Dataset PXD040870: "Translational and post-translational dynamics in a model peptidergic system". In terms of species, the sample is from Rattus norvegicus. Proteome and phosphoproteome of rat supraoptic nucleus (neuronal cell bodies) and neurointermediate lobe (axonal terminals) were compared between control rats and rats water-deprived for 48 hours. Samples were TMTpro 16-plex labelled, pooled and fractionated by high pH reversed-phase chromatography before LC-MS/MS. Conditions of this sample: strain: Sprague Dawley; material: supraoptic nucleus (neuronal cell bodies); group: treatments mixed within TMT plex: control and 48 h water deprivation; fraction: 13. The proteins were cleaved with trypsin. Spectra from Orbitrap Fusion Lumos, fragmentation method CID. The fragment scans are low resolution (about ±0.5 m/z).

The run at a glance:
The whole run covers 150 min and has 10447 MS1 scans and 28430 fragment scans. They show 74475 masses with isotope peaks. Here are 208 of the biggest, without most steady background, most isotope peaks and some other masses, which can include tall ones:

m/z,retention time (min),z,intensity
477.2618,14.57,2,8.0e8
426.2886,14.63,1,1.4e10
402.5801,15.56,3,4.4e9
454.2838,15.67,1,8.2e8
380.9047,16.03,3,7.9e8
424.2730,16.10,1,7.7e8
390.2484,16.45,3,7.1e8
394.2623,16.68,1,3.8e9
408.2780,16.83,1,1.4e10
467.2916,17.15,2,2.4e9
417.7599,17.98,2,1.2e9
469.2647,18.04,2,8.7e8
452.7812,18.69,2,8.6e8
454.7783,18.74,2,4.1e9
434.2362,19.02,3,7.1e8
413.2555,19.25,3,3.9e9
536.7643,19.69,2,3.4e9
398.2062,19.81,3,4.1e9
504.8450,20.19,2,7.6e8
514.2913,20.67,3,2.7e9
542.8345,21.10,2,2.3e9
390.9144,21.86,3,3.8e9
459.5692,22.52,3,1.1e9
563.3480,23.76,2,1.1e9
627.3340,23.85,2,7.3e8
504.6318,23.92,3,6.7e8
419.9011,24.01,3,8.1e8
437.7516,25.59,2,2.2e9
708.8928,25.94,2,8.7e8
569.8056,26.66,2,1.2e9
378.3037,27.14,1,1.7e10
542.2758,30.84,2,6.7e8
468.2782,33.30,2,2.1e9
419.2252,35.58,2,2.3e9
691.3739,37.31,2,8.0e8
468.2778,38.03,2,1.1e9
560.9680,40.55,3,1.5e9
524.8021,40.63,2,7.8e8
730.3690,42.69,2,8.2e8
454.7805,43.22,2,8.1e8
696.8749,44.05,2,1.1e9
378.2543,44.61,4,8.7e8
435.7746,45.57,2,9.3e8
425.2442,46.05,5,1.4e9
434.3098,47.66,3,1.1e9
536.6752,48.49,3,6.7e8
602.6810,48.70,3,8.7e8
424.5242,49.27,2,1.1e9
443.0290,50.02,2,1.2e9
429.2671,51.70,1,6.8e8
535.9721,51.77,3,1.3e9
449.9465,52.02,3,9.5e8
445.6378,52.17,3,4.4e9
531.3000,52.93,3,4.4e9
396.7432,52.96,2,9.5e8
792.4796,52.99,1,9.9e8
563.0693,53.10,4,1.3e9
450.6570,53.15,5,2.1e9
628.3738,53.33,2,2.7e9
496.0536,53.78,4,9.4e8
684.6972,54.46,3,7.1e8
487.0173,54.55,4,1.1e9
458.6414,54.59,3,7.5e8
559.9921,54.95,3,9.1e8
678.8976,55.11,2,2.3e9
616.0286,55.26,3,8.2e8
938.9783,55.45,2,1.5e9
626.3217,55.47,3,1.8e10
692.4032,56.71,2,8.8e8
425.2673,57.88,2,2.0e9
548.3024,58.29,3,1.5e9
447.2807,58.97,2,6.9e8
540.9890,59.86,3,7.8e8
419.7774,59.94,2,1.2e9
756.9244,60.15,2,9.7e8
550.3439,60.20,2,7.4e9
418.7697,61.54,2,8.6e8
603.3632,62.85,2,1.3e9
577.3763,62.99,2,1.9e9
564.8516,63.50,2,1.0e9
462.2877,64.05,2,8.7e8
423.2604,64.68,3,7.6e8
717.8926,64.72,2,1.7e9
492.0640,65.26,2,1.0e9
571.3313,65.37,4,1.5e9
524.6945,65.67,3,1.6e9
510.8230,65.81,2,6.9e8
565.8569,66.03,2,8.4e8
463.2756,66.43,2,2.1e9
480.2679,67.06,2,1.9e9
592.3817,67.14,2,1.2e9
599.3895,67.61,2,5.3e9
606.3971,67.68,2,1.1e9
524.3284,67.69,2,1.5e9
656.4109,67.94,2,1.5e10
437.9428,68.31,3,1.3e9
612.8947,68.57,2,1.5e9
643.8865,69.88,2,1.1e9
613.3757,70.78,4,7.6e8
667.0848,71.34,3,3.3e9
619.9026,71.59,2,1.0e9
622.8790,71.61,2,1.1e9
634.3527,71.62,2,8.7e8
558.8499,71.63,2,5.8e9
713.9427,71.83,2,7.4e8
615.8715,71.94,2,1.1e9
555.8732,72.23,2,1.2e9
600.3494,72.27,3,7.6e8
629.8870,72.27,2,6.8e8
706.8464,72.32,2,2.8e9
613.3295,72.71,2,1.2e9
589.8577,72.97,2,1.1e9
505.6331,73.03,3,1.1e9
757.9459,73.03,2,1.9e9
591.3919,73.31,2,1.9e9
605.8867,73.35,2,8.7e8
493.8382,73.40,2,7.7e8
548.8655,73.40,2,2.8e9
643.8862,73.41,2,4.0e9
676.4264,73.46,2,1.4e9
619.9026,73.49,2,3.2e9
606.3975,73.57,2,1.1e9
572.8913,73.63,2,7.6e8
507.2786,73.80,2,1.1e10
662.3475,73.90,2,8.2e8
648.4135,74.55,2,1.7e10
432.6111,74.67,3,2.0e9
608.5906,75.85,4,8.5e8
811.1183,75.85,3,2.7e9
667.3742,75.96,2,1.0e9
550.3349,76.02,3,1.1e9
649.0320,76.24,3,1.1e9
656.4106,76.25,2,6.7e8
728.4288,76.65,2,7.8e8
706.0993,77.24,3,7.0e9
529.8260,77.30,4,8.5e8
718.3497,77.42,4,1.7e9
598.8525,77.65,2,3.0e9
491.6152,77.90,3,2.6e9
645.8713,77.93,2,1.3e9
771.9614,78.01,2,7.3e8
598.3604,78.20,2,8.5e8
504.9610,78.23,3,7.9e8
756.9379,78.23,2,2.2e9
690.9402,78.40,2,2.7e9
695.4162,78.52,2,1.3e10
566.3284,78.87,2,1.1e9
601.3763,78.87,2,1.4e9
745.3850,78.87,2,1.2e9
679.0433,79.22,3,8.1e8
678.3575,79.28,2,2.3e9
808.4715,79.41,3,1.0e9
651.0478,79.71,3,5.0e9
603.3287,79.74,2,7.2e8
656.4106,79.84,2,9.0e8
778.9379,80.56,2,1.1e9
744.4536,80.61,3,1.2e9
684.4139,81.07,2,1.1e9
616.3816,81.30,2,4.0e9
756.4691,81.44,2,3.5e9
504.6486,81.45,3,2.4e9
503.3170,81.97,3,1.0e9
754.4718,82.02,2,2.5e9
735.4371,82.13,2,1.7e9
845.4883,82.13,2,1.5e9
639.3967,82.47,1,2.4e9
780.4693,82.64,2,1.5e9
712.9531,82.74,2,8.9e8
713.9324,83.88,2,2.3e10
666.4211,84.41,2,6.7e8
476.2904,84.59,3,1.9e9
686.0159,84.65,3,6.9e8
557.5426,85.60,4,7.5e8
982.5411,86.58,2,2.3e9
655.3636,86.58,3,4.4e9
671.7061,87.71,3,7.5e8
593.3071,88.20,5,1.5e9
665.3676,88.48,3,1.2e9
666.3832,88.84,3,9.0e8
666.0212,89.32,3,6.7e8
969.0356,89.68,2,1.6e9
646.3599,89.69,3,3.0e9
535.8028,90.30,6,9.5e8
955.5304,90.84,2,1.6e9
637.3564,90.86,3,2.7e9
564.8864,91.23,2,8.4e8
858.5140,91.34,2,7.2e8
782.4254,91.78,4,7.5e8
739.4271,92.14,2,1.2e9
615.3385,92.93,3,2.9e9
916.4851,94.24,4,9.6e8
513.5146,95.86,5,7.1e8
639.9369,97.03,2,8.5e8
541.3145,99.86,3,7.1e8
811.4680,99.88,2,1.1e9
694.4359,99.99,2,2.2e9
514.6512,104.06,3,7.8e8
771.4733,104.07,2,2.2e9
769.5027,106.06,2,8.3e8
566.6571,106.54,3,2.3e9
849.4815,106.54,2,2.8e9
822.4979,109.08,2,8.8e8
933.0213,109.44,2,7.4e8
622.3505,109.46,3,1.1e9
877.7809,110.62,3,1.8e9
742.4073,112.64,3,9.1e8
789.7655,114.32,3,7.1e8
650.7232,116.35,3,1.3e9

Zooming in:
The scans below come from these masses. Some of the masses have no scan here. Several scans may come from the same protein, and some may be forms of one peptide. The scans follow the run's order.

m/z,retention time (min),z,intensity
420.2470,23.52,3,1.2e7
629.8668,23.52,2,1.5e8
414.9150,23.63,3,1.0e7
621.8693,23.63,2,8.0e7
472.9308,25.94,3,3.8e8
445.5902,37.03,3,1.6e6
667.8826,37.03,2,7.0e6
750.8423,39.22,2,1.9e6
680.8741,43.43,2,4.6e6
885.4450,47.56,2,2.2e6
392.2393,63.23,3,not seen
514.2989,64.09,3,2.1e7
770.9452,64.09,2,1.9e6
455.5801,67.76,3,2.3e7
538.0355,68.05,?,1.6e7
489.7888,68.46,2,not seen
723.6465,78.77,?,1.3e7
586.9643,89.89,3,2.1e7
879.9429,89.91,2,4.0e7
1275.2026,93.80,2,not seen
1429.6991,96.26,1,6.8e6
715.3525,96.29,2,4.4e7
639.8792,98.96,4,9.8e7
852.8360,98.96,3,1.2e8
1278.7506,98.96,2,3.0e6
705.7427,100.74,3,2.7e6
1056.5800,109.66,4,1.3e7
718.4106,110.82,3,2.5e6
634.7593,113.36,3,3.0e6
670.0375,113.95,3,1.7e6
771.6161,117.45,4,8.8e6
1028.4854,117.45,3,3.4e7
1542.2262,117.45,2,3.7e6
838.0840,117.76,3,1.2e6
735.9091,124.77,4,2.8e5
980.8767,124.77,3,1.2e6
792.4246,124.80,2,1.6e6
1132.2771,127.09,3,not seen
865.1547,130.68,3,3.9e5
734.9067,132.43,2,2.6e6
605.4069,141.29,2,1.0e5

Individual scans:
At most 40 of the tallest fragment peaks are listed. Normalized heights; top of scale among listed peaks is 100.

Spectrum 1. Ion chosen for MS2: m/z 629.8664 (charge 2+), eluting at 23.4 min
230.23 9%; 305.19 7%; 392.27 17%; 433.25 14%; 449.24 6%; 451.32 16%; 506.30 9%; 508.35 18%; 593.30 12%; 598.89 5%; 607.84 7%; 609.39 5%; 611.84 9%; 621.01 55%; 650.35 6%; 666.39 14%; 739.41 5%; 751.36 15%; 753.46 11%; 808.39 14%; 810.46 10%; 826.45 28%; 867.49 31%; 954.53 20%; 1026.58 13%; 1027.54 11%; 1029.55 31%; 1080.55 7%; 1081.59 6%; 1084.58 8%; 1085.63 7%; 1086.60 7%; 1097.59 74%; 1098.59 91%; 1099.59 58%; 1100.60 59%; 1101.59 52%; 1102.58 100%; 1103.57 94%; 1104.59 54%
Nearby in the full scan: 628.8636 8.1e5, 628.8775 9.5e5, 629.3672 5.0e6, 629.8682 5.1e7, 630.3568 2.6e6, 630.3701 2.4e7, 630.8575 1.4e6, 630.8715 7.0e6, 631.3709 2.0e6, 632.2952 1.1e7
Proposed peptides:
- (tmtpro)-SGGSGTGK(tmtpro) (confidence 99%)
Source protein: Prefoldin subunit 2 (Pfdn2, B0BN18)
Fragment matches:
ion	m/z
b(1)	392.27
y(1)-H2O	433.25
b(2)	449.24
y(1)	451.32
b(3)	506.30
y(2)	508.35
b(4)	593.30
y(3)	609.39
p-H2O++	621.01
b(5)	650.35
y(4)	666.39
b(6)	751.36
y(5)	753.46
b(7)	808.39
y(6)	810.46
y(7)	867.49

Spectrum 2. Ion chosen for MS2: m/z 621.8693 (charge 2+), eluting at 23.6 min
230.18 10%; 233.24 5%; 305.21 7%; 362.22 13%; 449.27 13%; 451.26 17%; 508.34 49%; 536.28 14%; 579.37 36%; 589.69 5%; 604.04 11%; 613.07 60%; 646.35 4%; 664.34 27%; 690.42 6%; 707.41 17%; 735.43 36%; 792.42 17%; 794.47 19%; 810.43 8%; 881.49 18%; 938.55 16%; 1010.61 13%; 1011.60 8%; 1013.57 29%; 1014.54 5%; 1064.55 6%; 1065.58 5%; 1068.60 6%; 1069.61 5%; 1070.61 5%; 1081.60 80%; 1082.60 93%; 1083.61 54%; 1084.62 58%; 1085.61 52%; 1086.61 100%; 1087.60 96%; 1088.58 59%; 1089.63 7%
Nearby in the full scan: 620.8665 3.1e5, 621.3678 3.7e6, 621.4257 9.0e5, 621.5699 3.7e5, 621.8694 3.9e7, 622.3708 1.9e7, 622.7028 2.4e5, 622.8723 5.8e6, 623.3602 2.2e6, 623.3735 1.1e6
Proposed peptides:
- (tmtpro)-GSSQAGK(tmtpro) (confidence 99%)
Source protein: Choline transporter-like protein (Slc44a2, A0A8L2QQY0)
Fragment matches:
ion	m/z
b(1)	362.22
b(2)	449.27
y(1)	451.26
y(2) or a(3)	508.34
b(3)	536.28
y(3)	579.37
p-H2O++	613.07
b(4)-H2O	646.35
b(4)	664.34
y(4)-NH3	690.42
y(4)	707.41
b(5)	735.43
b(6)	792.42
y(5)	794.47
y(6)	881.49

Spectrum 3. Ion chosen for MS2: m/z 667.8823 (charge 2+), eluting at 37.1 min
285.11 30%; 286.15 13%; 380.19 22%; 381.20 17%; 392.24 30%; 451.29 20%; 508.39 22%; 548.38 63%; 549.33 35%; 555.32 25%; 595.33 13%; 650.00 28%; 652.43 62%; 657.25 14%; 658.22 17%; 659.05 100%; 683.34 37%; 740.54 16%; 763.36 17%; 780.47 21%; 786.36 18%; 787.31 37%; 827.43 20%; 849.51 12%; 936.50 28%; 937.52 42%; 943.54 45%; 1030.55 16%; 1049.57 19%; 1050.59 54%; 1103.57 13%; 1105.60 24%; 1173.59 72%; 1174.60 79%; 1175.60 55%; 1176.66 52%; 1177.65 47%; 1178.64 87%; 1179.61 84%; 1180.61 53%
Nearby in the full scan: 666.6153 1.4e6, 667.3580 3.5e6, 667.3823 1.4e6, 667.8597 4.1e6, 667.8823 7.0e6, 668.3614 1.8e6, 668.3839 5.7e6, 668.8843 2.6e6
Proposed peptides:
- (tmtpro)-SYQGSGK(tmtpro) (confidence 99%)
Source protein: Metabotropic glutamate receptor 1 (Grm1, P23385)
Fragment matches:
ion	m/z
b(1)	392.24
y(1)	451.29
y(2)	508.39
b(2)	555.32
y(3)	595.33
y(4)	652.43
p-H2O++	659.05
b(3)	683.34
b(4)	740.54
y(5)-NH3	763.36
y(5)	780.47
b(5)	827.43
y(6)	943.54

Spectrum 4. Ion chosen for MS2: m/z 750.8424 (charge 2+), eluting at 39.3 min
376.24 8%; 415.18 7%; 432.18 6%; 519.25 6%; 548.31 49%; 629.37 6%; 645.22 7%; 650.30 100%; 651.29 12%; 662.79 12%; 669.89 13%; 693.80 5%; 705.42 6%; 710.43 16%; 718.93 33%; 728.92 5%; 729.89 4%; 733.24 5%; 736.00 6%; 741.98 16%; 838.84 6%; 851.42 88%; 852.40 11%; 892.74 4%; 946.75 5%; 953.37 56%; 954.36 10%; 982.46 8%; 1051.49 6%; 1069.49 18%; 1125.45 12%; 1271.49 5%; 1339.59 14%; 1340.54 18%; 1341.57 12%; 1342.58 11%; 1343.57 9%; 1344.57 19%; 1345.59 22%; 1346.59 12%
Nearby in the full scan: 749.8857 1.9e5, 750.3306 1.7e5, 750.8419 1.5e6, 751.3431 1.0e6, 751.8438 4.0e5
Proposed peptides:
- (tmtpro)-AGDSTDMSPC(cam)R (confidence 99%)
Source protein: Ras-specific guanine nucleotide-releasing factor 2 (Rasgrf2, Q99JE4)
Fragment matches:
ion	m/z
b(1)	376.24
y(3)	432.18
y(4)	519.25
b(3)	548.31
y(5)	650.30
y(5) isotope	651.29
p-H2O++	741.98
b(6)	851.42
b(6) isotope	852.40
y(8)	953.37
y(8) isotope	954.36
b(7)	982.46
b(8)-H2O	1051.49
b(8)	1069.49
y(10)	1125.45

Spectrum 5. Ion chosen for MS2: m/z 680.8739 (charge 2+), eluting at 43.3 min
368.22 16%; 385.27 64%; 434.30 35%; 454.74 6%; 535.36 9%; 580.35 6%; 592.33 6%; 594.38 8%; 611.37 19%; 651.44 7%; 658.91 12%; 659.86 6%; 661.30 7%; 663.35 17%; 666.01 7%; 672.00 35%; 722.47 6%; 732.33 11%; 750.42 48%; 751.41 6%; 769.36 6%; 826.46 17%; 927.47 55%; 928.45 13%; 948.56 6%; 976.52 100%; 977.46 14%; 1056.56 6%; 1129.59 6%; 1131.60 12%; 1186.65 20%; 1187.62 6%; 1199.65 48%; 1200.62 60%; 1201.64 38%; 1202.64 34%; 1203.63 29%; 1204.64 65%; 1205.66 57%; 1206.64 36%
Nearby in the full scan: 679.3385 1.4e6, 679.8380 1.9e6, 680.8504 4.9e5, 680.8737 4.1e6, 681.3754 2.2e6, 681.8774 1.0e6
Proposed peptides:
- (tmtpro)-ETGSAPEPIR (confidence 99%)
Source protein: Inositol-trisphosphate 3-kinase B (Itpkb, P42335)
Fragment matches:
ion	m/z
y(3)-NH3	368.22
y(3)	385.27
b(1)	434.30
b(2)	535.36
b(3)	592.33
y(5)-NH3	594.38
y(5)	611.37
a(4)	651.44
b(4)-H2O	661.30
p-H2O++	672.00
a(5)	722.47
b(5)-H2O	732.33
b(5)	750.42
y(7)	769.36
y(8)	826.46
y(9)	927.47
y(9) isotope	928.45
a(7)	948.56
b(7)	976.52
b(7) isotope	977.46
b(8)-NH3	1056.56
b(9)	1186.65
b(9) isotope	1187.62

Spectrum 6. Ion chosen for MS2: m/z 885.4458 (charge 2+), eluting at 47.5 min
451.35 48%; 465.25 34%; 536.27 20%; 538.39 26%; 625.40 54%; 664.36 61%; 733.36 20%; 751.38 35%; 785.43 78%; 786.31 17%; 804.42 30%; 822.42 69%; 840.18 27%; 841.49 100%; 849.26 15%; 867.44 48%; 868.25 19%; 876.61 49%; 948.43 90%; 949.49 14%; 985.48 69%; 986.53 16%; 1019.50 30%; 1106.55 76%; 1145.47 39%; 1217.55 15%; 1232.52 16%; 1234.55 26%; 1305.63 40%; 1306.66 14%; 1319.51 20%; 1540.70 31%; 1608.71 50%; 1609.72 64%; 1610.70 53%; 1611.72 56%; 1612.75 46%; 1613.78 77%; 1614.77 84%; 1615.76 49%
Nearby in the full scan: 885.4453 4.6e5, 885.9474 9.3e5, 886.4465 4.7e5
Proposed peptides:
- (tmtpro)-C(cam)AQSAYC(cam)SSK(tmtpro) (confidence 99%)
Source protein: Myotubularin-related protein 9 (Mtmr9, A6K6G4)
Fragment matches:
ion	m/z
y(1)	451.35
b(1)	465.25
b(2)	536.27
y(2)	538.39
y(3)	625.40
b(3)	664.36
b(4)-H2O	733.36
b(4)	751.38
y(4)	785.43
y(4) isotope	786.31
b(5)-H2O	804.42
b(5)	822.42
p-H2O++	876.61
y(5)	948.43
y(5) isotope	949.49
b(6)	985.48
b(6) isotope	986.53
y(6)	1019.50
y(7)	1106.55
b(7)	1145.47
y(8)-NH3	1217.55
b(8)	1232.52
y(8)	1234.55
y(9)	1305.63
y(9) isotope	1306.66
b(9)	1319.51

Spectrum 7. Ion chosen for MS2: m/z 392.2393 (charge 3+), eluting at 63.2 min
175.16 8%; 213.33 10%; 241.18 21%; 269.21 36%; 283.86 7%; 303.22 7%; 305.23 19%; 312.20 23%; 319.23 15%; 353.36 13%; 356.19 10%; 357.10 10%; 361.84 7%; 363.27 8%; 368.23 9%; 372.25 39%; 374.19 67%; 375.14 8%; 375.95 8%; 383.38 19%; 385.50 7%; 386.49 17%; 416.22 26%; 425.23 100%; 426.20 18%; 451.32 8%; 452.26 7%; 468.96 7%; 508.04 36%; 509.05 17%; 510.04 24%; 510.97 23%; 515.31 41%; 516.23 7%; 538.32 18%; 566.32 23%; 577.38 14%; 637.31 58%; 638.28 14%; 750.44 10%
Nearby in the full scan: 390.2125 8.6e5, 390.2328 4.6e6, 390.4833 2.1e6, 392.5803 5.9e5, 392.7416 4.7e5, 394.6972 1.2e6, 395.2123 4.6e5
Proposed peptides:
- (tmtpro)-FNAIIHR (confidence 50%)
- (tmtpro)-FNALIHR (confidence 50%)
Mass alone cannot separate the I and L versions.
Source protein: Plectin (Plec, P30427) (or a close relative)
Fragment matches (first sequence):
ion	m/z
y(1)	175.16
y(3)++	213.33
y(5)++	305.23
y(2)	312.20
b(4)++	375.95
p-H2O+++	386.49
y(3)	425.23
y(3) isotope	426.20
y(4) or a(2)	538.32
b(2)	566.32
b(3)	637.31
b(3) isotope	638.28
b(4)	750.44

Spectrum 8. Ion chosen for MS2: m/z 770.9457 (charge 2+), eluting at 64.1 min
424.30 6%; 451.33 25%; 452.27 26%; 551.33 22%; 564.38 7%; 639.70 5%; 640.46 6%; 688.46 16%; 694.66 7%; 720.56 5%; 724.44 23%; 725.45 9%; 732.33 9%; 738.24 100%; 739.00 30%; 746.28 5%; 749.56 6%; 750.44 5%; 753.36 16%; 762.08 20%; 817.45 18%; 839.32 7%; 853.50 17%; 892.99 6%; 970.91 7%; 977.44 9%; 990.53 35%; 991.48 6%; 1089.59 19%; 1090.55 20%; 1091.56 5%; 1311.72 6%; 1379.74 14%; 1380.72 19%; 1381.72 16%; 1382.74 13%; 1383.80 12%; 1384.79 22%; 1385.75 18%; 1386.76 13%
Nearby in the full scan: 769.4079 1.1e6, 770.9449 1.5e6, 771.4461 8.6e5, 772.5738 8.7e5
Proposed peptides:
- (tmtpro)-FVHEC(cam)IK(tmtpro) (confidence 99%)
Source protein: GPI inositol-deacylase (Pgap1, Q765A7)
Fragment matches:
ion	m/z
a(1)	424.30
y(1)	451.33
b(1)	452.27
b(2)	551.33
y(2)	564.38
b(3)	688.46
y(3)	724.44
y(3) isotope	725.45
p-H2O++	762.08
b(4)	817.45
y(4)	853.50
b(5)	977.44
y(5)	990.53
y(5) isotope	991.48
y(6)	1089.59
b(6)	1090.55
b(6) isotope	1091.56

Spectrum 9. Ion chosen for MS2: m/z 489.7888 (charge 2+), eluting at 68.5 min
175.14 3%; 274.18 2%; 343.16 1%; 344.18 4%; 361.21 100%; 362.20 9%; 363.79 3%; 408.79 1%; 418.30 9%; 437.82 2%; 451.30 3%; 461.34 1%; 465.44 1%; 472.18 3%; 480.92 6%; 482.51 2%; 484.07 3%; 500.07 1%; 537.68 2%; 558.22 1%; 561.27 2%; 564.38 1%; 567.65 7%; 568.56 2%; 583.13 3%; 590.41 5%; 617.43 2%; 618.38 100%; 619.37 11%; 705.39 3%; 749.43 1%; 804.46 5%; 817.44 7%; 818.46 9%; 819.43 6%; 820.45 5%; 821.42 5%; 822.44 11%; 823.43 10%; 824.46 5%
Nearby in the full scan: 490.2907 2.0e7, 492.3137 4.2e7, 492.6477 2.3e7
Proposed peptides:
- (tmtpro)-GAQGSVR (confidence 90%)
Source protein: Nuclear receptor binding SET domain protein 3 (Nsd3, A0A8I5ZK70)
Fragment matches:
ion	m/z
y(1)	175.14
y(2)	274.18
y(3)-NH3	344.18
y(3)	361.21
b(1)	362.20
y(4)	418.30
p-H2O++	480.92
a(4)	590.41
b(4)	618.38
b(4) isotope	619.37
b(5)	705.39
b(6)	804.46

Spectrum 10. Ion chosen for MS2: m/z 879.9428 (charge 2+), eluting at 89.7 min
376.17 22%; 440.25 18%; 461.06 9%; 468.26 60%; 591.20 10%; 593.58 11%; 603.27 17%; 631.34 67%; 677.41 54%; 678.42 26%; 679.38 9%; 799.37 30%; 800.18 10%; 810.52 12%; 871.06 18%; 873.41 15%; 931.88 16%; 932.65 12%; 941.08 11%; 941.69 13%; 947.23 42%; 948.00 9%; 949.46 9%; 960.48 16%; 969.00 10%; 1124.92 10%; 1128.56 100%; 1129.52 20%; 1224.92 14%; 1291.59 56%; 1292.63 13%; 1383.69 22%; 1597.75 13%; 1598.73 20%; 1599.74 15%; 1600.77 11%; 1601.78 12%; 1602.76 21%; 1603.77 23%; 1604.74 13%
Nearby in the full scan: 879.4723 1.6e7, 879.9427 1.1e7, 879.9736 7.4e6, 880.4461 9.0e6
Proposed peptides:
- (tmtpro)-YYPASPWVDNSR (confidence 90%)
Source protein: Voltage-dependent calcium channel subunit alpha-2/delta-1 (Cacna2d1, P54290)
Fragment matches:
ion	m/z
y(3)	376.17
a(1)	440.25
b(1)	468.26
a(2)	603.27
b(2)	631.34
b(4)	799.37
b(4) isotope	800.18
p-H2O++	871.06
y(7)	873.41
y(8)	960.48
y(10)	1128.56
y(10) isotope	1129.52
y(11)	1291.59
y(11) isotope	1292.63
b(9)	1383.69

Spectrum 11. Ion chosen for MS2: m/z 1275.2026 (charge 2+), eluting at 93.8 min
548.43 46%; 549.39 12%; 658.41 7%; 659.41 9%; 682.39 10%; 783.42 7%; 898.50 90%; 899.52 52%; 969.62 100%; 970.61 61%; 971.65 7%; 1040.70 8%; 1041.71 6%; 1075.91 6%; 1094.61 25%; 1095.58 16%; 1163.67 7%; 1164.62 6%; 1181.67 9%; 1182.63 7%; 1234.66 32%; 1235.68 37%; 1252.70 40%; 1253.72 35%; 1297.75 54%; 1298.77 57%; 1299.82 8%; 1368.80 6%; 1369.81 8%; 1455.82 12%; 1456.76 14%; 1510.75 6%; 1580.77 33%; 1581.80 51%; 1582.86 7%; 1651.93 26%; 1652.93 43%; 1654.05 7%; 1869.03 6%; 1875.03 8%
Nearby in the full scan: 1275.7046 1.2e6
Proposed peptides:
- (tmtpro)-TYITDPVSAPC(cam)APPVQPK(tmtpro) (confidence 99%)
Source protein: Lipoma-preferred partner homolog (Lpp, Q5XI07)
Fragment matches:
ion	m/z
y(2)	548.43
y(2) isotope	549.39
y(3)-H2O	658.41
y(3)-NH3	659.41
b(3)	682.39
b(4)	783.42
b(5)	898.50
b(5) isotope	899.52
y(6)	969.62
y(6) isotope	970.61
y(7)	1040.70
y(7) isotope	1041.71
b(7)	1094.61
b(7) isotope	1095.58
b(8)-H2O	1163.67
b(8)	1181.67
b(9)-H2O	1234.66
b(9)	1252.70
b(9) isotope	1253.72
y(9)	1297.75
y(10)	1368.80
y(11)	1455.82
b(12)	1580.77
y(13)	1651.93

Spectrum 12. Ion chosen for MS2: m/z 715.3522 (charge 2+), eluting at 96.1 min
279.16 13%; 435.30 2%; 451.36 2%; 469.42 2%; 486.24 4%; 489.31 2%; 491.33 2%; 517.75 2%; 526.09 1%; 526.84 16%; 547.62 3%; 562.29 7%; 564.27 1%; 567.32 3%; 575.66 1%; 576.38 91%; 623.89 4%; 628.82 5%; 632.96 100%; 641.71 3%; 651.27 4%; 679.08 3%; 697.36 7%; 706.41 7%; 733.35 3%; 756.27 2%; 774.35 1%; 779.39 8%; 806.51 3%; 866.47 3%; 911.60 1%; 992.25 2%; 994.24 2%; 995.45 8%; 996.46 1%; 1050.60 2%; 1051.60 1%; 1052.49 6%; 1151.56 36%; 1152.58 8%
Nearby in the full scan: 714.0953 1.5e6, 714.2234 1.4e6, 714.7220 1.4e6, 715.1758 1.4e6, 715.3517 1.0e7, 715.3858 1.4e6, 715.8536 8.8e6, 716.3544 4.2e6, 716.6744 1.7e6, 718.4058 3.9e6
Proposed peptides:
- (tmtpro)-GEC(cam)QSEGVLF (confidence 99%)
Source protein: Hemopexin (Hpx, P20059)
Fragment matches:
ion	m/z
y(2)	279.16
y(4)	435.30
b(2)	491.33
p-H2O++	706.41
b(5)	866.47
b(6)	995.45
b(6) isotope	996.46
b(7)	1052.49
b(8)	1151.56
b(8) isotope	1152.58

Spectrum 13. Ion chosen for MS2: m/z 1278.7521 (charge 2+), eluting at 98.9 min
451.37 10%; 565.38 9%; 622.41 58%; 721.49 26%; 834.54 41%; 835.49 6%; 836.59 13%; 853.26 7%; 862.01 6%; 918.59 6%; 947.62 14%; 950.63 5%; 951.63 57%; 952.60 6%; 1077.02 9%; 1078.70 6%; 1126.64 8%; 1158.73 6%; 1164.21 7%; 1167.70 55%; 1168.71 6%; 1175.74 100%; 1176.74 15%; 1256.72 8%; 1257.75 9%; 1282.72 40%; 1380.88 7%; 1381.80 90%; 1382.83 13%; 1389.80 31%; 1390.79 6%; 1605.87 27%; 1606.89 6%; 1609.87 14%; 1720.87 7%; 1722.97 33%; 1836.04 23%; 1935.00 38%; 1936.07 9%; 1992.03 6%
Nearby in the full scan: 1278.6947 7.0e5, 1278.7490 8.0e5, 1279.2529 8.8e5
Proposed peptides:
- (tmtpro)-VK(tmtpro)DTDDVPMILVGNK(tmtpro) (confidence 99%)
Source protein: Ras-related protein Rap-1b (Rap1b, Q62636)
Fragment matches:
ion	m/z
y(1)	451.37
y(2)	565.38
y(3)	622.41
y(4)	721.49
y(5)	834.54
y(5) isotope	835.49
b(2)	836.59
b(10)++	862.01
b(11)++	918.59
y(6)	947.62
b(3)	951.63
b(3) isotope	952.60
y(14)++	1077.02
y(7)	1078.70
y(8)-NH3	1158.73
b(5)	1167.70
b(5) isotope	1168.71
y(8)	1175.74
y(8) isotope	1176.74
y(9)-H2O	1256.72
y(9)-NH3	1257.75
b(6)	1282.72
b(7)	1381.80
b(7) isotope	1382.83
y(10)	1389.80
y(10) isotope	1390.79
y(12)	1605.87
y(12) isotope	1606.89
b(9)	1609.87
y(13)	1720.87
b(10)	1722.97
b(11)	1836.04
b(12)	1935.00
b(12) isotope	1936.07
b(13)	1992.03

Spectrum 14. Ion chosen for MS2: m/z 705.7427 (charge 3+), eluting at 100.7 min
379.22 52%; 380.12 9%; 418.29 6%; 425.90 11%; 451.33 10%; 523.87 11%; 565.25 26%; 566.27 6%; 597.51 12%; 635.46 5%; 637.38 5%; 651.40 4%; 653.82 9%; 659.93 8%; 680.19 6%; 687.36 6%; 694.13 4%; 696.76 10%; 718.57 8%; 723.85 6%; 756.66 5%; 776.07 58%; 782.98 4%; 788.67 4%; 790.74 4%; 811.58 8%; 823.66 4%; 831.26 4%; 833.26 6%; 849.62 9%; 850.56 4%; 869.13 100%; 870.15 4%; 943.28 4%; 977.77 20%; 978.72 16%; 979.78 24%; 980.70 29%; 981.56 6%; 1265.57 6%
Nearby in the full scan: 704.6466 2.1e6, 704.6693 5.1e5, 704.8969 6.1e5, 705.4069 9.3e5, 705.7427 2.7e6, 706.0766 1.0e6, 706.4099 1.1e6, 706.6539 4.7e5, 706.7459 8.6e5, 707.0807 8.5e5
Proposed peptides:
- (tmtpro)-IK(tmtpro)PVFIEDAN(deam)FGR (confidence 99%)
Source protein: Voltage-dependent calcium channel subunit alpha-2/delta-1 (Cacna2d1, P54290)
Fragment matches:
ion	m/z
y(3)	379.22
y(3) isotope	380.12
b(1)	418.29
b(2)++	425.90
b(4)++	523.87
y(5)	565.25
y(5) isotope	566.27
b(5)++	597.51
b(6)++	653.82
y(6)	680.19
b(7)++	718.57
b(8)++	776.07
b(9)++	811.58
y(12)++	849.62
b(10)++	869.13
y(11)	1265.57

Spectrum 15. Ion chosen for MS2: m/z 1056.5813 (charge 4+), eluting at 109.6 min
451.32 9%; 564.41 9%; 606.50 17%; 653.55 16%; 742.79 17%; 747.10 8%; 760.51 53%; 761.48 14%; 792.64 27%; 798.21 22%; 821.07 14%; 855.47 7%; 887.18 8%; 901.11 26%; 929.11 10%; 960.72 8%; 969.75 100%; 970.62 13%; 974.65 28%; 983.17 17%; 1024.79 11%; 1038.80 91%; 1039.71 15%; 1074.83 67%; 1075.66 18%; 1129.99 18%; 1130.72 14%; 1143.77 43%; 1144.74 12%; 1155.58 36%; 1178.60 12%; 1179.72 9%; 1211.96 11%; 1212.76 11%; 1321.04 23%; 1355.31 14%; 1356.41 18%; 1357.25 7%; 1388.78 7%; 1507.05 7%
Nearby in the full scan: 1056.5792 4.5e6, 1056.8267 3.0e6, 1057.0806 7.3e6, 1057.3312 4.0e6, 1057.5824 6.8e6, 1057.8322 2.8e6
Proposed peptides:
- (tmtpro)-K(tmtpro)TEEDLC(cam)VGC(cam)FQPIPMDSSDLK(tmtpro)PVLK(tmtpro) (confidence 99%)
Source protein: T-kininogen 2 (P08932) (or a close relative)
Fragment matches:
ion	m/z
y(1)	451.32
y(2)	564.41
b(5)++	606.50
y(6)++	653.55
y(4)	760.51
y(4) isotope	761.48
b(8)++	792.64
y(9)++	798.21
b(9)++	821.07
y(10)++	855.47
b(10)++	901.11
y(12)-H2O++	960.72
y(12)++	969.75
b(11)++	974.65
b(12)++	1038.80
y(14)++	1074.83
b(14)++	1143.77
b(22)+++	1155.58
y(16)++ or b(5)	1211.96
y(18)++	1321.04
y(21)++	1507.05

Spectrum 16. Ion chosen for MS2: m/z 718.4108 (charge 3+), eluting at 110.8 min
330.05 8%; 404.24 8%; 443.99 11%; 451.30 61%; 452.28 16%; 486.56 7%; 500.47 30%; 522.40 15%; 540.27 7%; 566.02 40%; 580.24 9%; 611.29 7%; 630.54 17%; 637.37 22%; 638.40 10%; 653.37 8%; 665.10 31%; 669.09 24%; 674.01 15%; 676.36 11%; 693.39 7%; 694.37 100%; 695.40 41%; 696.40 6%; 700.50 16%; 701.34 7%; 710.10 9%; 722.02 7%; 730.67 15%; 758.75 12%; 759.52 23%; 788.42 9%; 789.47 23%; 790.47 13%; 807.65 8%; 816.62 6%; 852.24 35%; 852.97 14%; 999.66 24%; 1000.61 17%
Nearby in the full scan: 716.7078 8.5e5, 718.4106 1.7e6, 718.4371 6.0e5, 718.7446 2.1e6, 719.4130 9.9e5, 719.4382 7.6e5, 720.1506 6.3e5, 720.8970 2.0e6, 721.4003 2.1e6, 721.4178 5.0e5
Proposed peptides:
- (tmtpro)-VLASNPIMESIGN(deam)AK(tmtpro) (confidence 98%)
Source protein: Unconventional myosin-Va (Myo5a, Q9QYF3)
Fragment matches:
ion	m/z
b(1)	404.24
y(1)	451.30
y(1) isotope	452.28
b(7)++	500.47
y(2)	522.40
b(8)++	566.02
b(9)++	630.54
y(3)	637.37
y(3) isotope	638.40
b(10)-H2O++	665.10
b(10)++ or y(10)-H2O++	674.01
y(4)-H2O	676.36
y(4)	694.37
y(4) isotope	695.40
b(11)++	730.67
b(5)	789.47
b(13)-H2O++ or y(5)	807.65
b(13)++	816.62
b(14)++	852.24
b(7)	999.66
b(7) isotope	1000.61

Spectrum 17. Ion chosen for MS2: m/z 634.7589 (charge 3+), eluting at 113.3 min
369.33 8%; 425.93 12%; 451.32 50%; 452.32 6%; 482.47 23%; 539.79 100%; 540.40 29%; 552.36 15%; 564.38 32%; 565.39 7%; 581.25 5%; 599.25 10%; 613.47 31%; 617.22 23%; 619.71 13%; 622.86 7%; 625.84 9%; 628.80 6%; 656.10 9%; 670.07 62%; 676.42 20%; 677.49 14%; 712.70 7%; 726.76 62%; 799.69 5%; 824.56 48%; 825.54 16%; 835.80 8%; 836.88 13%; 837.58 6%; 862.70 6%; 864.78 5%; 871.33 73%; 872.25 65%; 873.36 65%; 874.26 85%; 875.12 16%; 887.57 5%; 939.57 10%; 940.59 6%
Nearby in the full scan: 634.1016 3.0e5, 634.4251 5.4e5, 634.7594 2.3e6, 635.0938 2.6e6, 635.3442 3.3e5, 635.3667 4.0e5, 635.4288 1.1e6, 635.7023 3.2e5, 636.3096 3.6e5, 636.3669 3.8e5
Proposed peptides:
- (tmtpro)-K(tmtpro)LLDFLIK(tmtpro) (confidence 80%)
- (tmtpro)-K(tmtpro)LLDFILK(tmtpro) (confidence 20%)
Mass alone cannot separate the I and L versions.
Source protein: Metabotropic glutamate receptor 1 (Grm1, P23385)
Fragment matches (first sequence):
ion	m/z
b(1)++	369.33
b(2)++	425.93
y(1)	451.32
y(1) isotope	452.32
b(3)++	482.47
b(4)++	539.79
y(2)	564.38
y(2) isotope	565.39
b(5)++	613.47
p-H2O+++	628.80
b(6)++	670.07
y(3)	677.49
b(7)++	726.76
y(4)	824.56
y(4) isotope	825.54
y(5)	939.57
y(5) isotope	940.59

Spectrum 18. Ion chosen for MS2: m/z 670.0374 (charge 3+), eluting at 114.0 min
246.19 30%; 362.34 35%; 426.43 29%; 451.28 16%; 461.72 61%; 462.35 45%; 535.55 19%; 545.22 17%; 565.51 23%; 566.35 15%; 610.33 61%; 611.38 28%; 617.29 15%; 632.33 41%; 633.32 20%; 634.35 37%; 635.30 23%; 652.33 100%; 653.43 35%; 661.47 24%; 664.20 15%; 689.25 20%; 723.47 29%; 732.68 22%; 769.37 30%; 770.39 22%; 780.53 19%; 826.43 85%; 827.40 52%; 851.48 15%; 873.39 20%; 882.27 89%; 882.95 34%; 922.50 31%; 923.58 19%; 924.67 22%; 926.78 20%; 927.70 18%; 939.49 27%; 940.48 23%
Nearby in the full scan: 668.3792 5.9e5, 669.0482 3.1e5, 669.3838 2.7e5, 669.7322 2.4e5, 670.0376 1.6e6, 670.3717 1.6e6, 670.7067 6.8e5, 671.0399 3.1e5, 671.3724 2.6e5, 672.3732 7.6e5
Proposed peptides:
- (tmtpro)-SAFLQAFLGHSLGEAR (confidence 99%)
Source protein: Mitochondrial Rho GTPase 2 (Rhot2, Q7TSA0)
Fragment matches:
ion	m/z
y(2)	246.19
b(5)++	426.43
y(5)	545.22
b(3)	610.33
b(3) isotope	611.38
y(6)	632.33
y(6) isotope	633.32
p-H2O+++	664.20
b(10)++	689.25
b(4)	723.47
b(11)++	732.68
y(7)	769.37
y(8)	826.43
y(8) isotope	827.40
b(5)	851.48
b(14)++	882.27
b(6)	922.50
b(6) isotope	923.58
y(9)	939.49

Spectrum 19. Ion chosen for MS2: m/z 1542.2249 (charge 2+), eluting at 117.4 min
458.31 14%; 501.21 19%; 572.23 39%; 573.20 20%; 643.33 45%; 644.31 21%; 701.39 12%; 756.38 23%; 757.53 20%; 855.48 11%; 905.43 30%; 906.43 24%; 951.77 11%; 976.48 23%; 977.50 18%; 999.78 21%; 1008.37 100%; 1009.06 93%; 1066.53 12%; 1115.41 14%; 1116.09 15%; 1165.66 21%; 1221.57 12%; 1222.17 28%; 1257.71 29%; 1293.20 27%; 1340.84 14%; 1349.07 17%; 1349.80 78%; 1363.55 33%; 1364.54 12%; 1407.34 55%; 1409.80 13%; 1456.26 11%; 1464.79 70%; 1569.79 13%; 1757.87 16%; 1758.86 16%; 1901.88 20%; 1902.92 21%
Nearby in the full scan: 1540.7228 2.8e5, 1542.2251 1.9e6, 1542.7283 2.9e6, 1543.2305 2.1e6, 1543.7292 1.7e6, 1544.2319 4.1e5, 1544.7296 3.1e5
Proposed peptides:
- (ac)-DDDIAALVVDNGSGMC(cam)K(tmtpro)AGFAGDDAPR (confidence 90%)
Source protein: Actin, cytoplasmic 1 (Actb, P60711)
Fragment matches:
ion	m/z
y(4)	458.31
b(4)	501.21
b(5)	572.23
b(6)	643.33
b(6) isotope	644.31
y(7)	701.39
b(7)	756.38
b(8)	855.48
y(9)	905.43
y(10)	976.48
y(10) isotope	977.50
y(17)++	1008.37
b(11)-H2O	1165.66

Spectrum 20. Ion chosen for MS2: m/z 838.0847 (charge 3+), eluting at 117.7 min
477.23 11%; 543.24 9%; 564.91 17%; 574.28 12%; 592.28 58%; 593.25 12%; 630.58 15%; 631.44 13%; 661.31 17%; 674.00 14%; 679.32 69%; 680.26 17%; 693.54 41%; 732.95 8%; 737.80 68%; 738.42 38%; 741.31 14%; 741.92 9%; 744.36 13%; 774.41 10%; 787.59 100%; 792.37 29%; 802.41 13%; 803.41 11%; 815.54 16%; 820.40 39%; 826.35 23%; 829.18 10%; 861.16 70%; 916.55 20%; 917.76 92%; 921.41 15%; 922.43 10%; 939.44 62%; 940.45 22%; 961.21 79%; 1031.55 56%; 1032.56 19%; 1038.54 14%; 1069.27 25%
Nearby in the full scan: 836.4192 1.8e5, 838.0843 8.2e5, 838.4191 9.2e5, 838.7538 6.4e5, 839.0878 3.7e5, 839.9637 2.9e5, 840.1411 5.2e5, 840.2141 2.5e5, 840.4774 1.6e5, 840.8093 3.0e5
Proposed peptides:
- (tmtpro)-YYLATDPMSGAVFLSDTNSR (confidence 99%)
Source protein: Teneurin transmembrane protein 4 (Tenm4, A0ABK0LJN5)
Fragment matches:
ion	m/z
y(4)	477.23
y(5)-H2O	574.28
y(5)	592.28
y(5) isotope	593.25
y(6)-H2O	661.31
y(6)	679.32
y(6) isotope	680.26
b(11)++	737.80
y(14)++	741.31
b(3)	744.36
y(7)-H2O	774.41
b(12)++	787.59
y(7)	792.37
b(4)	815.54
b(13)++	861.16
b(5)	916.55
b(14)++	917.76
y(8)-H2O	921.41
y(8)	939.44
y(8) isotope	940.45
b(15)++	961.21
b(6)	1031.55
b(6) isotope	1032.56
y(9)	1038.54
b(17)++	1069.27

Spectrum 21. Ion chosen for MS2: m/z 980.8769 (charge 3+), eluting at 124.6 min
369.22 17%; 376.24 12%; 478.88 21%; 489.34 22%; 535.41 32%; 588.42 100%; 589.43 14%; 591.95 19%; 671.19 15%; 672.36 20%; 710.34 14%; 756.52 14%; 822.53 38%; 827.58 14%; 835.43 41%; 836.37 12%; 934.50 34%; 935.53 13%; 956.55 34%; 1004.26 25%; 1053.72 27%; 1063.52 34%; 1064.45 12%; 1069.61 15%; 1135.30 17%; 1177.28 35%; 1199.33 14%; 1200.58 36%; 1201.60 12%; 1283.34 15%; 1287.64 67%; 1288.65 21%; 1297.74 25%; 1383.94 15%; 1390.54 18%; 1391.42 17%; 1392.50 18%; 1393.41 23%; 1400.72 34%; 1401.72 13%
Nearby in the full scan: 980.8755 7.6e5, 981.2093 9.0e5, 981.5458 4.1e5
Proposed peptides:
- (tmtpro)-ALVPAAELLDSGVISHEVYQQLQR (confidence 99%)
Source protein: Plectin (Plec, P30427)
Fragment matches:
ion	m/z
b(1)	376.24
b(7)++	478.88
b(2)	489.34
b(8)++	535.41
b(3)	588.42
b(3) isotope	589.43
b(9)++ or y(9)-H2O++	591.95
y(5)	672.36
b(5)	756.52
y(14)++	822.53
b(6) or b(14)++	827.58
y(6)	835.43
y(6) isotope	836.37
y(7)	934.50
y(7) isotope	935.53
b(7)	956.55
b(17)++	1004.26
b(18)++	1053.72
y(8)	1063.52
y(8) isotope	1064.45
b(8)	1069.61
b(19)++	1135.30
y(21)++	1177.28
b(20)++	1199.33
y(9)	1200.58
y(9) isotope	1201.60
y(23)++	1283.34
y(10)	1287.64
y(10) isotope	1288.65
b(10)	1297.74
b(23)++	1383.94
y(11)	1400.72
y(11) isotope	1401.72

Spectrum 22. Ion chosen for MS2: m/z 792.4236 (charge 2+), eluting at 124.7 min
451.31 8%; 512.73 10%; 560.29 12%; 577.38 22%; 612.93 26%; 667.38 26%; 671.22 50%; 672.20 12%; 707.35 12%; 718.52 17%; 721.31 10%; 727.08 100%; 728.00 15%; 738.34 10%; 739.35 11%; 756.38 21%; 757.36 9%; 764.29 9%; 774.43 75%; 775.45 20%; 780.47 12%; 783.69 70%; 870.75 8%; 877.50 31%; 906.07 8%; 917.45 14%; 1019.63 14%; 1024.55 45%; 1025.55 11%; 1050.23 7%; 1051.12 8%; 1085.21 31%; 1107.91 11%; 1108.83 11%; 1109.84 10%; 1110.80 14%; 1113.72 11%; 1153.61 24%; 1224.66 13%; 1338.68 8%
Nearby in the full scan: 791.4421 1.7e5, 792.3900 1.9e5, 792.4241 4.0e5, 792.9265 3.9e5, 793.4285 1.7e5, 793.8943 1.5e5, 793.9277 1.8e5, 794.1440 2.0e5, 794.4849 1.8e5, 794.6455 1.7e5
Proposed peptides:
- (tmtpro)-FTNPLFEANNL (confidence 99%)
Source protein: Myotubularin-related protein 9 (Mtmr9, A6K6G4)
Fragment matches:
ion	m/z
y(5)	560.29
b(3)	667.38
y(6)	707.35
b(4)	764.29
p-H2O++	783.69
b(5)	877.50
y(8)	917.45
b(6)	1024.55
b(6) isotope	1025.55
b(7)	1153.61
b(8)	1224.66
b(9)	1338.68

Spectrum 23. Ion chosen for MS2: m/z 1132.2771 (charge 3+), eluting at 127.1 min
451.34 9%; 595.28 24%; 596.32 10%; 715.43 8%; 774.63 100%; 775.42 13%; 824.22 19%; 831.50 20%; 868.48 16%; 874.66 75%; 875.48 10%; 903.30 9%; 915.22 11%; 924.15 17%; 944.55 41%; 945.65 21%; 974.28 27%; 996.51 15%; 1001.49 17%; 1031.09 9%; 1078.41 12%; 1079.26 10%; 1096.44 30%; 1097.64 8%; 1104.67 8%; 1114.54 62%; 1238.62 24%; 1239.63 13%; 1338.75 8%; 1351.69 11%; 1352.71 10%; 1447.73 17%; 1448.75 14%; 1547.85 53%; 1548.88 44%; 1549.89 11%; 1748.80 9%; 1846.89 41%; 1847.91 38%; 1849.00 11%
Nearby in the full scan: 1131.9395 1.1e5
Proposed peptides:
- (tmtpro)-LGELNIGMDSLGNEVPVLNQQC(cam)LGSK(tmtpro) picked at isotope +1 (confidence 95%)
Source protein: WD repeat domain 47 (Wdr47, G3V9M3)
Fragment matches:
ion	m/z
y(1)	451.34
y(3)	595.28
y(3) isotope	596.32
y(11)++	774.63
y(12)++	824.22
b(5)	831.50
y(5)	868.48
b(14)++	874.66
b(15)-H2O++	915.22
b(15)++	924.15
b(6)	944.55
y(15)++	974.28
y(6)	996.51
b(7)	1001.49
b(18)++	1078.41
a(8)	1104.67
b(8)-H2O	1114.54
y(8)	1238.62
y(8) isotope	1239.63
y(9)	1351.69
y(9) isotope	1352.71
b(11)	1447.73
b(11) isotope	1448.75
y(11)	1547.85
y(11) isotope	1548.88
b(15)	1846.89
b(15) isotope	1847.91

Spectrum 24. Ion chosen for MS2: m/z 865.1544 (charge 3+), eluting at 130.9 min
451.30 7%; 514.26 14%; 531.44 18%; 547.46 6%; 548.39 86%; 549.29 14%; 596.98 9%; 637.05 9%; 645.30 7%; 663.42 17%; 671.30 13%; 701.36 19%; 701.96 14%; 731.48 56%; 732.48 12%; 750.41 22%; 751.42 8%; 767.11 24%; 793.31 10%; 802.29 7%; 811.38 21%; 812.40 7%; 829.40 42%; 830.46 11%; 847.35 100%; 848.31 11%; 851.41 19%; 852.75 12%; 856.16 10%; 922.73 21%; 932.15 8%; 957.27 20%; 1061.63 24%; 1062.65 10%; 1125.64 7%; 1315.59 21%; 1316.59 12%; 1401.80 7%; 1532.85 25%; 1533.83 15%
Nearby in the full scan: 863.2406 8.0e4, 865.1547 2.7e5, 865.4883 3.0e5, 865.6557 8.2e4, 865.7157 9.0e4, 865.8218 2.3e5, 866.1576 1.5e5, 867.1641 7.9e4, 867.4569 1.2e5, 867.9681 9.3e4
Proposed peptides:
- (tmtpro)-LLSLPPEAFEMPLTSDPK(tmtpro) (confidence 99%)
Source protein: Hormone-sensitive lipase (Lipe, P15304)
Fragment matches:
ion	m/z
y(1)	451.30
b(2)	531.44
y(2)	548.39
y(2) isotope	549.29
y(8)++	596.98
b(9)++	637.05
y(3)-H2O	645.30
y(3)	663.42
b(10)++	701.36
b(4)	731.48
b(4) isotope	732.48
y(4)	750.41
y(4) isotope	751.42
b(11)++	767.11
y(5)	851.41
b(14)++	922.73
y(14)++	932.15
b(15)-H2O++	957.27
y(7)	1061.63
y(7) isotope	1062.65
b(8)	1125.64
b(10)	1401.80
b(11)	1532.85
b(11) isotope	1533.83

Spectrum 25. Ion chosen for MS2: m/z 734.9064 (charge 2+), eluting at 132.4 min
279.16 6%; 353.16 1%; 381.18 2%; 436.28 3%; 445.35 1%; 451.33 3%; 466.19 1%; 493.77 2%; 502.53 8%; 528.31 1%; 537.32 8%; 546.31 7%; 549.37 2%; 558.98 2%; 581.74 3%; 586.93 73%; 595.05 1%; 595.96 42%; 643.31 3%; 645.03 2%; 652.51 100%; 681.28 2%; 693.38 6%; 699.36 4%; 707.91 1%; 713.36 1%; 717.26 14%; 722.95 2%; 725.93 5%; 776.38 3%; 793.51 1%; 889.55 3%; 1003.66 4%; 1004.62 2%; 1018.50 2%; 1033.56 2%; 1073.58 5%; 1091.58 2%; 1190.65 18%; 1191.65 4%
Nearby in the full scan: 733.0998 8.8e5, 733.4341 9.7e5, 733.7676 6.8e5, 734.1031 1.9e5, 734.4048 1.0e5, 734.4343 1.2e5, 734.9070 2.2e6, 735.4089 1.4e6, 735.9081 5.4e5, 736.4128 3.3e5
Proposed peptides:
- (tmtpro)-MLGSPVDSVLF (confidence 90%)
Source protein: Catenin beta-1 (Ctnnb1, Q9WU82)
Fragment matches:
ion	m/z
y(2)	279.16
b(1)	436.28
b(2)	549.37
b(4)	693.38
p-H2O++	725.93
y(7)	776.38
b(6)	889.55
y(10)	1033.56
b(8)-H2O	1073.58
b(8)	1091.58
b(9)	1190.65
b(9) isotope	1191.65

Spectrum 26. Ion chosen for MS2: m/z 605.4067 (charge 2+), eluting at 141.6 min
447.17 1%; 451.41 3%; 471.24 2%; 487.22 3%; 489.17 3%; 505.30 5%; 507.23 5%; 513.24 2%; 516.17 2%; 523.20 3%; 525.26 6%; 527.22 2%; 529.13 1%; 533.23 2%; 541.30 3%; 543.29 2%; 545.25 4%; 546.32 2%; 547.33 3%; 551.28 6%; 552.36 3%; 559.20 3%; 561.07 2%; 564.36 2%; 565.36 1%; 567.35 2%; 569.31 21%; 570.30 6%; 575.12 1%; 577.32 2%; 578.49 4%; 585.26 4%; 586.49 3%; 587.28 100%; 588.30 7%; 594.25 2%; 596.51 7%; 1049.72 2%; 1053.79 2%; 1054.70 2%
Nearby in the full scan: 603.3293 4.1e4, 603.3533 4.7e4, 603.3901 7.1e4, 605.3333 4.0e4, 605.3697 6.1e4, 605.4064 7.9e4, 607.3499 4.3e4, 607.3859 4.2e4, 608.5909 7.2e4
Proposed peptides: unassigned

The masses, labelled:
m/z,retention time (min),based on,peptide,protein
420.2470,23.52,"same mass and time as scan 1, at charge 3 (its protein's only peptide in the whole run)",(tmtpro)-SGGSGTGK(tmtpro),Pfdn2 (rests on one peptide)
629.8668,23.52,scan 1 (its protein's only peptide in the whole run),(tmtpro)-SGGSGTGK(tmtpro),Pfdn2 (rests on one peptide)
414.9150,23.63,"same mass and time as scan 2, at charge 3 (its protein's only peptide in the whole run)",(tmtpro)-GSSQAGK(tmtpro),Slc44a2 (rests on one peptide)
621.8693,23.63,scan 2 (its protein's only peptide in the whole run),(tmtpro)-GSSQAGK(tmtpro),Slc44a2 (rests on one peptide)
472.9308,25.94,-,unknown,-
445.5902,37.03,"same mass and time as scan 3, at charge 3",(tmtpro)-SYQGSGK(tmtpro),Grm1
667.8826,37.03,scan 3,(tmtpro)-SYQGSGK(tmtpro),Grm1
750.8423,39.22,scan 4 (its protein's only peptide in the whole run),(tmtpro)-AGDSTDMSPC(cam)R,Rasgrf2 (rests on one peptide)
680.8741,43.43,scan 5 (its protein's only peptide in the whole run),(tmtpro)-ETGSAPEPIR,Itpkb (rests on one peptide)
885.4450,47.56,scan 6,(tmtpro)-C(cam)AQSAYC(cam)SSK(tmtpro),Mtmr9
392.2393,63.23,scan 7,(tmtpro)-FNAIIHR (I or L uncertain),Plec (or a close relative)
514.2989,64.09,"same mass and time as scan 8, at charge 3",(tmtpro)-FVHEC(cam)IK(tmtpro),Pgap1
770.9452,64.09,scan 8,(tmtpro)-FVHEC(cam)IK(tmtpro),Pgap1
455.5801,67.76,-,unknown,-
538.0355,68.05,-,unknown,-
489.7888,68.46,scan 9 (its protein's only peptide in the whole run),(tmtpro)-GAQGSVR,Nsd3 (rests on one peptide)
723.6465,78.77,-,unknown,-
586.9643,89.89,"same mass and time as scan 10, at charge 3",(tmtpro)-YYPASPWVDNSR,Cacna2d1
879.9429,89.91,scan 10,(tmtpro)-YYPASPWVDNSR,Cacna2d1
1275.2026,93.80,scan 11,(tmtpro)-TYITDPVSAPC(cam)APPVQPK(tmtpro),Lpp
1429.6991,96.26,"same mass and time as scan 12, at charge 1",(tmtpro)-GEC(cam)QSEGVLF,Hpx
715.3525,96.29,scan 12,(tmtpro)-GEC(cam)QSEGVLF,Hpx
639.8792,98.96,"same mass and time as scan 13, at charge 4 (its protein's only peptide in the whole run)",(tmtpro)-VK(tmtpro)DTDDVPMILVGNK(tmtpro),Rap1b (rests on one peptide)
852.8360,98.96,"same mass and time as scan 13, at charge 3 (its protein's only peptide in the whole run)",(tmtpro)-VK(tmtpro)DTDDVPMILVGNK(tmtpro),Rap1b (rests on one peptide)
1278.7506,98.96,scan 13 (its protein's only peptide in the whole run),(tmtpro)-VK(tmtpro)DTDDVPMILVGNK(tmtpro),Rap1b (rests on one peptide)
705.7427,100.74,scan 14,(tmtpro)-IK(tmtpro)PVFIEDAN(deam)FGR,Cacna2d1
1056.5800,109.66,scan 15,(tmtpro)-K(tmtpro)TEEDLC(cam)VGC(cam)FQPIPMDSSDLK(tmtpro)PVLK(tmtpro),T-kininogen 2 (P08932) (or a close relative)
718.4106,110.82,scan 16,(tmtpro)-VLASNPIMESIGN(deam)AK(tmtpro),Myo5a
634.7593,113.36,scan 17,(tmtpro)-K(tmtpro)LLDFLIK(tmtpro) (I or L uncertain),Grm1
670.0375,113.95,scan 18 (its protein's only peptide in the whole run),(tmtpro)-SAFLQAFLGHSLGEAR,Rhot2 (rests on one peptide)
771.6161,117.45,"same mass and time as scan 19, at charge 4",(ac)-DDDIAALVVDNGSGMC(cam)K(tmtpro)AGFAGDDAPR,Actb
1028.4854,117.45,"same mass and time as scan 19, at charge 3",(ac)-DDDIAALVVDNGSGMC(cam)K(tmtpro)AGFAGDDAPR,Actb
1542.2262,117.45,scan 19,(ac)-DDDIAALVVDNGSGMC(cam)K(tmtpro)AGFAGDDAPR,Actb
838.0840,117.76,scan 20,(tmtpro)-YYLATDPMSGAVFLSDTNSR,Tenm4
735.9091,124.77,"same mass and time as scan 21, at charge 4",(tmtpro)-ALVPAAELLDSGVISHEVYQQLQR,Plec
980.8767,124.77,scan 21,(tmtpro)-ALVPAAELLDSGVISHEVYQQLQR,Plec
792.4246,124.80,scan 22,(tmtpro)-FTNPLFEANNL,Mtmr9
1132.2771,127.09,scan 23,(tmtpro)-LGELNIGMDSLGNEVPVLNQQC(cam)LGSK(tmtpro) picked at isotope +1,Wdr47
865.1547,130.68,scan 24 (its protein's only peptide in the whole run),(tmtpro)-LLSLPPEAFEMPLTSDPK(tmtpro),Lipe (rests on one peptide)
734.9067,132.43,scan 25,(tmtpro)-MLGSPVDSVLF,Ctnnb1
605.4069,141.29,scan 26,unknown,-

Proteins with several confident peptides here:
- Scans 3 and 17: 2 peptides of Metabotropic glutamate receptor 1 (Grm1, P23385). These scans cover residues 449-456 and 936-942 of its 1199 residues.
- Scans 6 and 22: 2 peptides of Myotubularin-related protein 9 (Mtmr9, A6K6G4). These scans cover residues 380-389 and 470-480 of its 549 residues.
- Scans 7 and 21: 2 peptides of Plectin (Plec, P30427). These scans cover residues 336-342 and 3119-3142 of its 4687 residues. 1 of the peptides could also come from a close relative.
- Scans 10 and 14: 2 peptides of Voltage-dependent calcium channel subunit alpha-2/delta-1 (Cacna2d1, P54290). These scans cover residues 145-157 and 216-227 of its 1091 residues.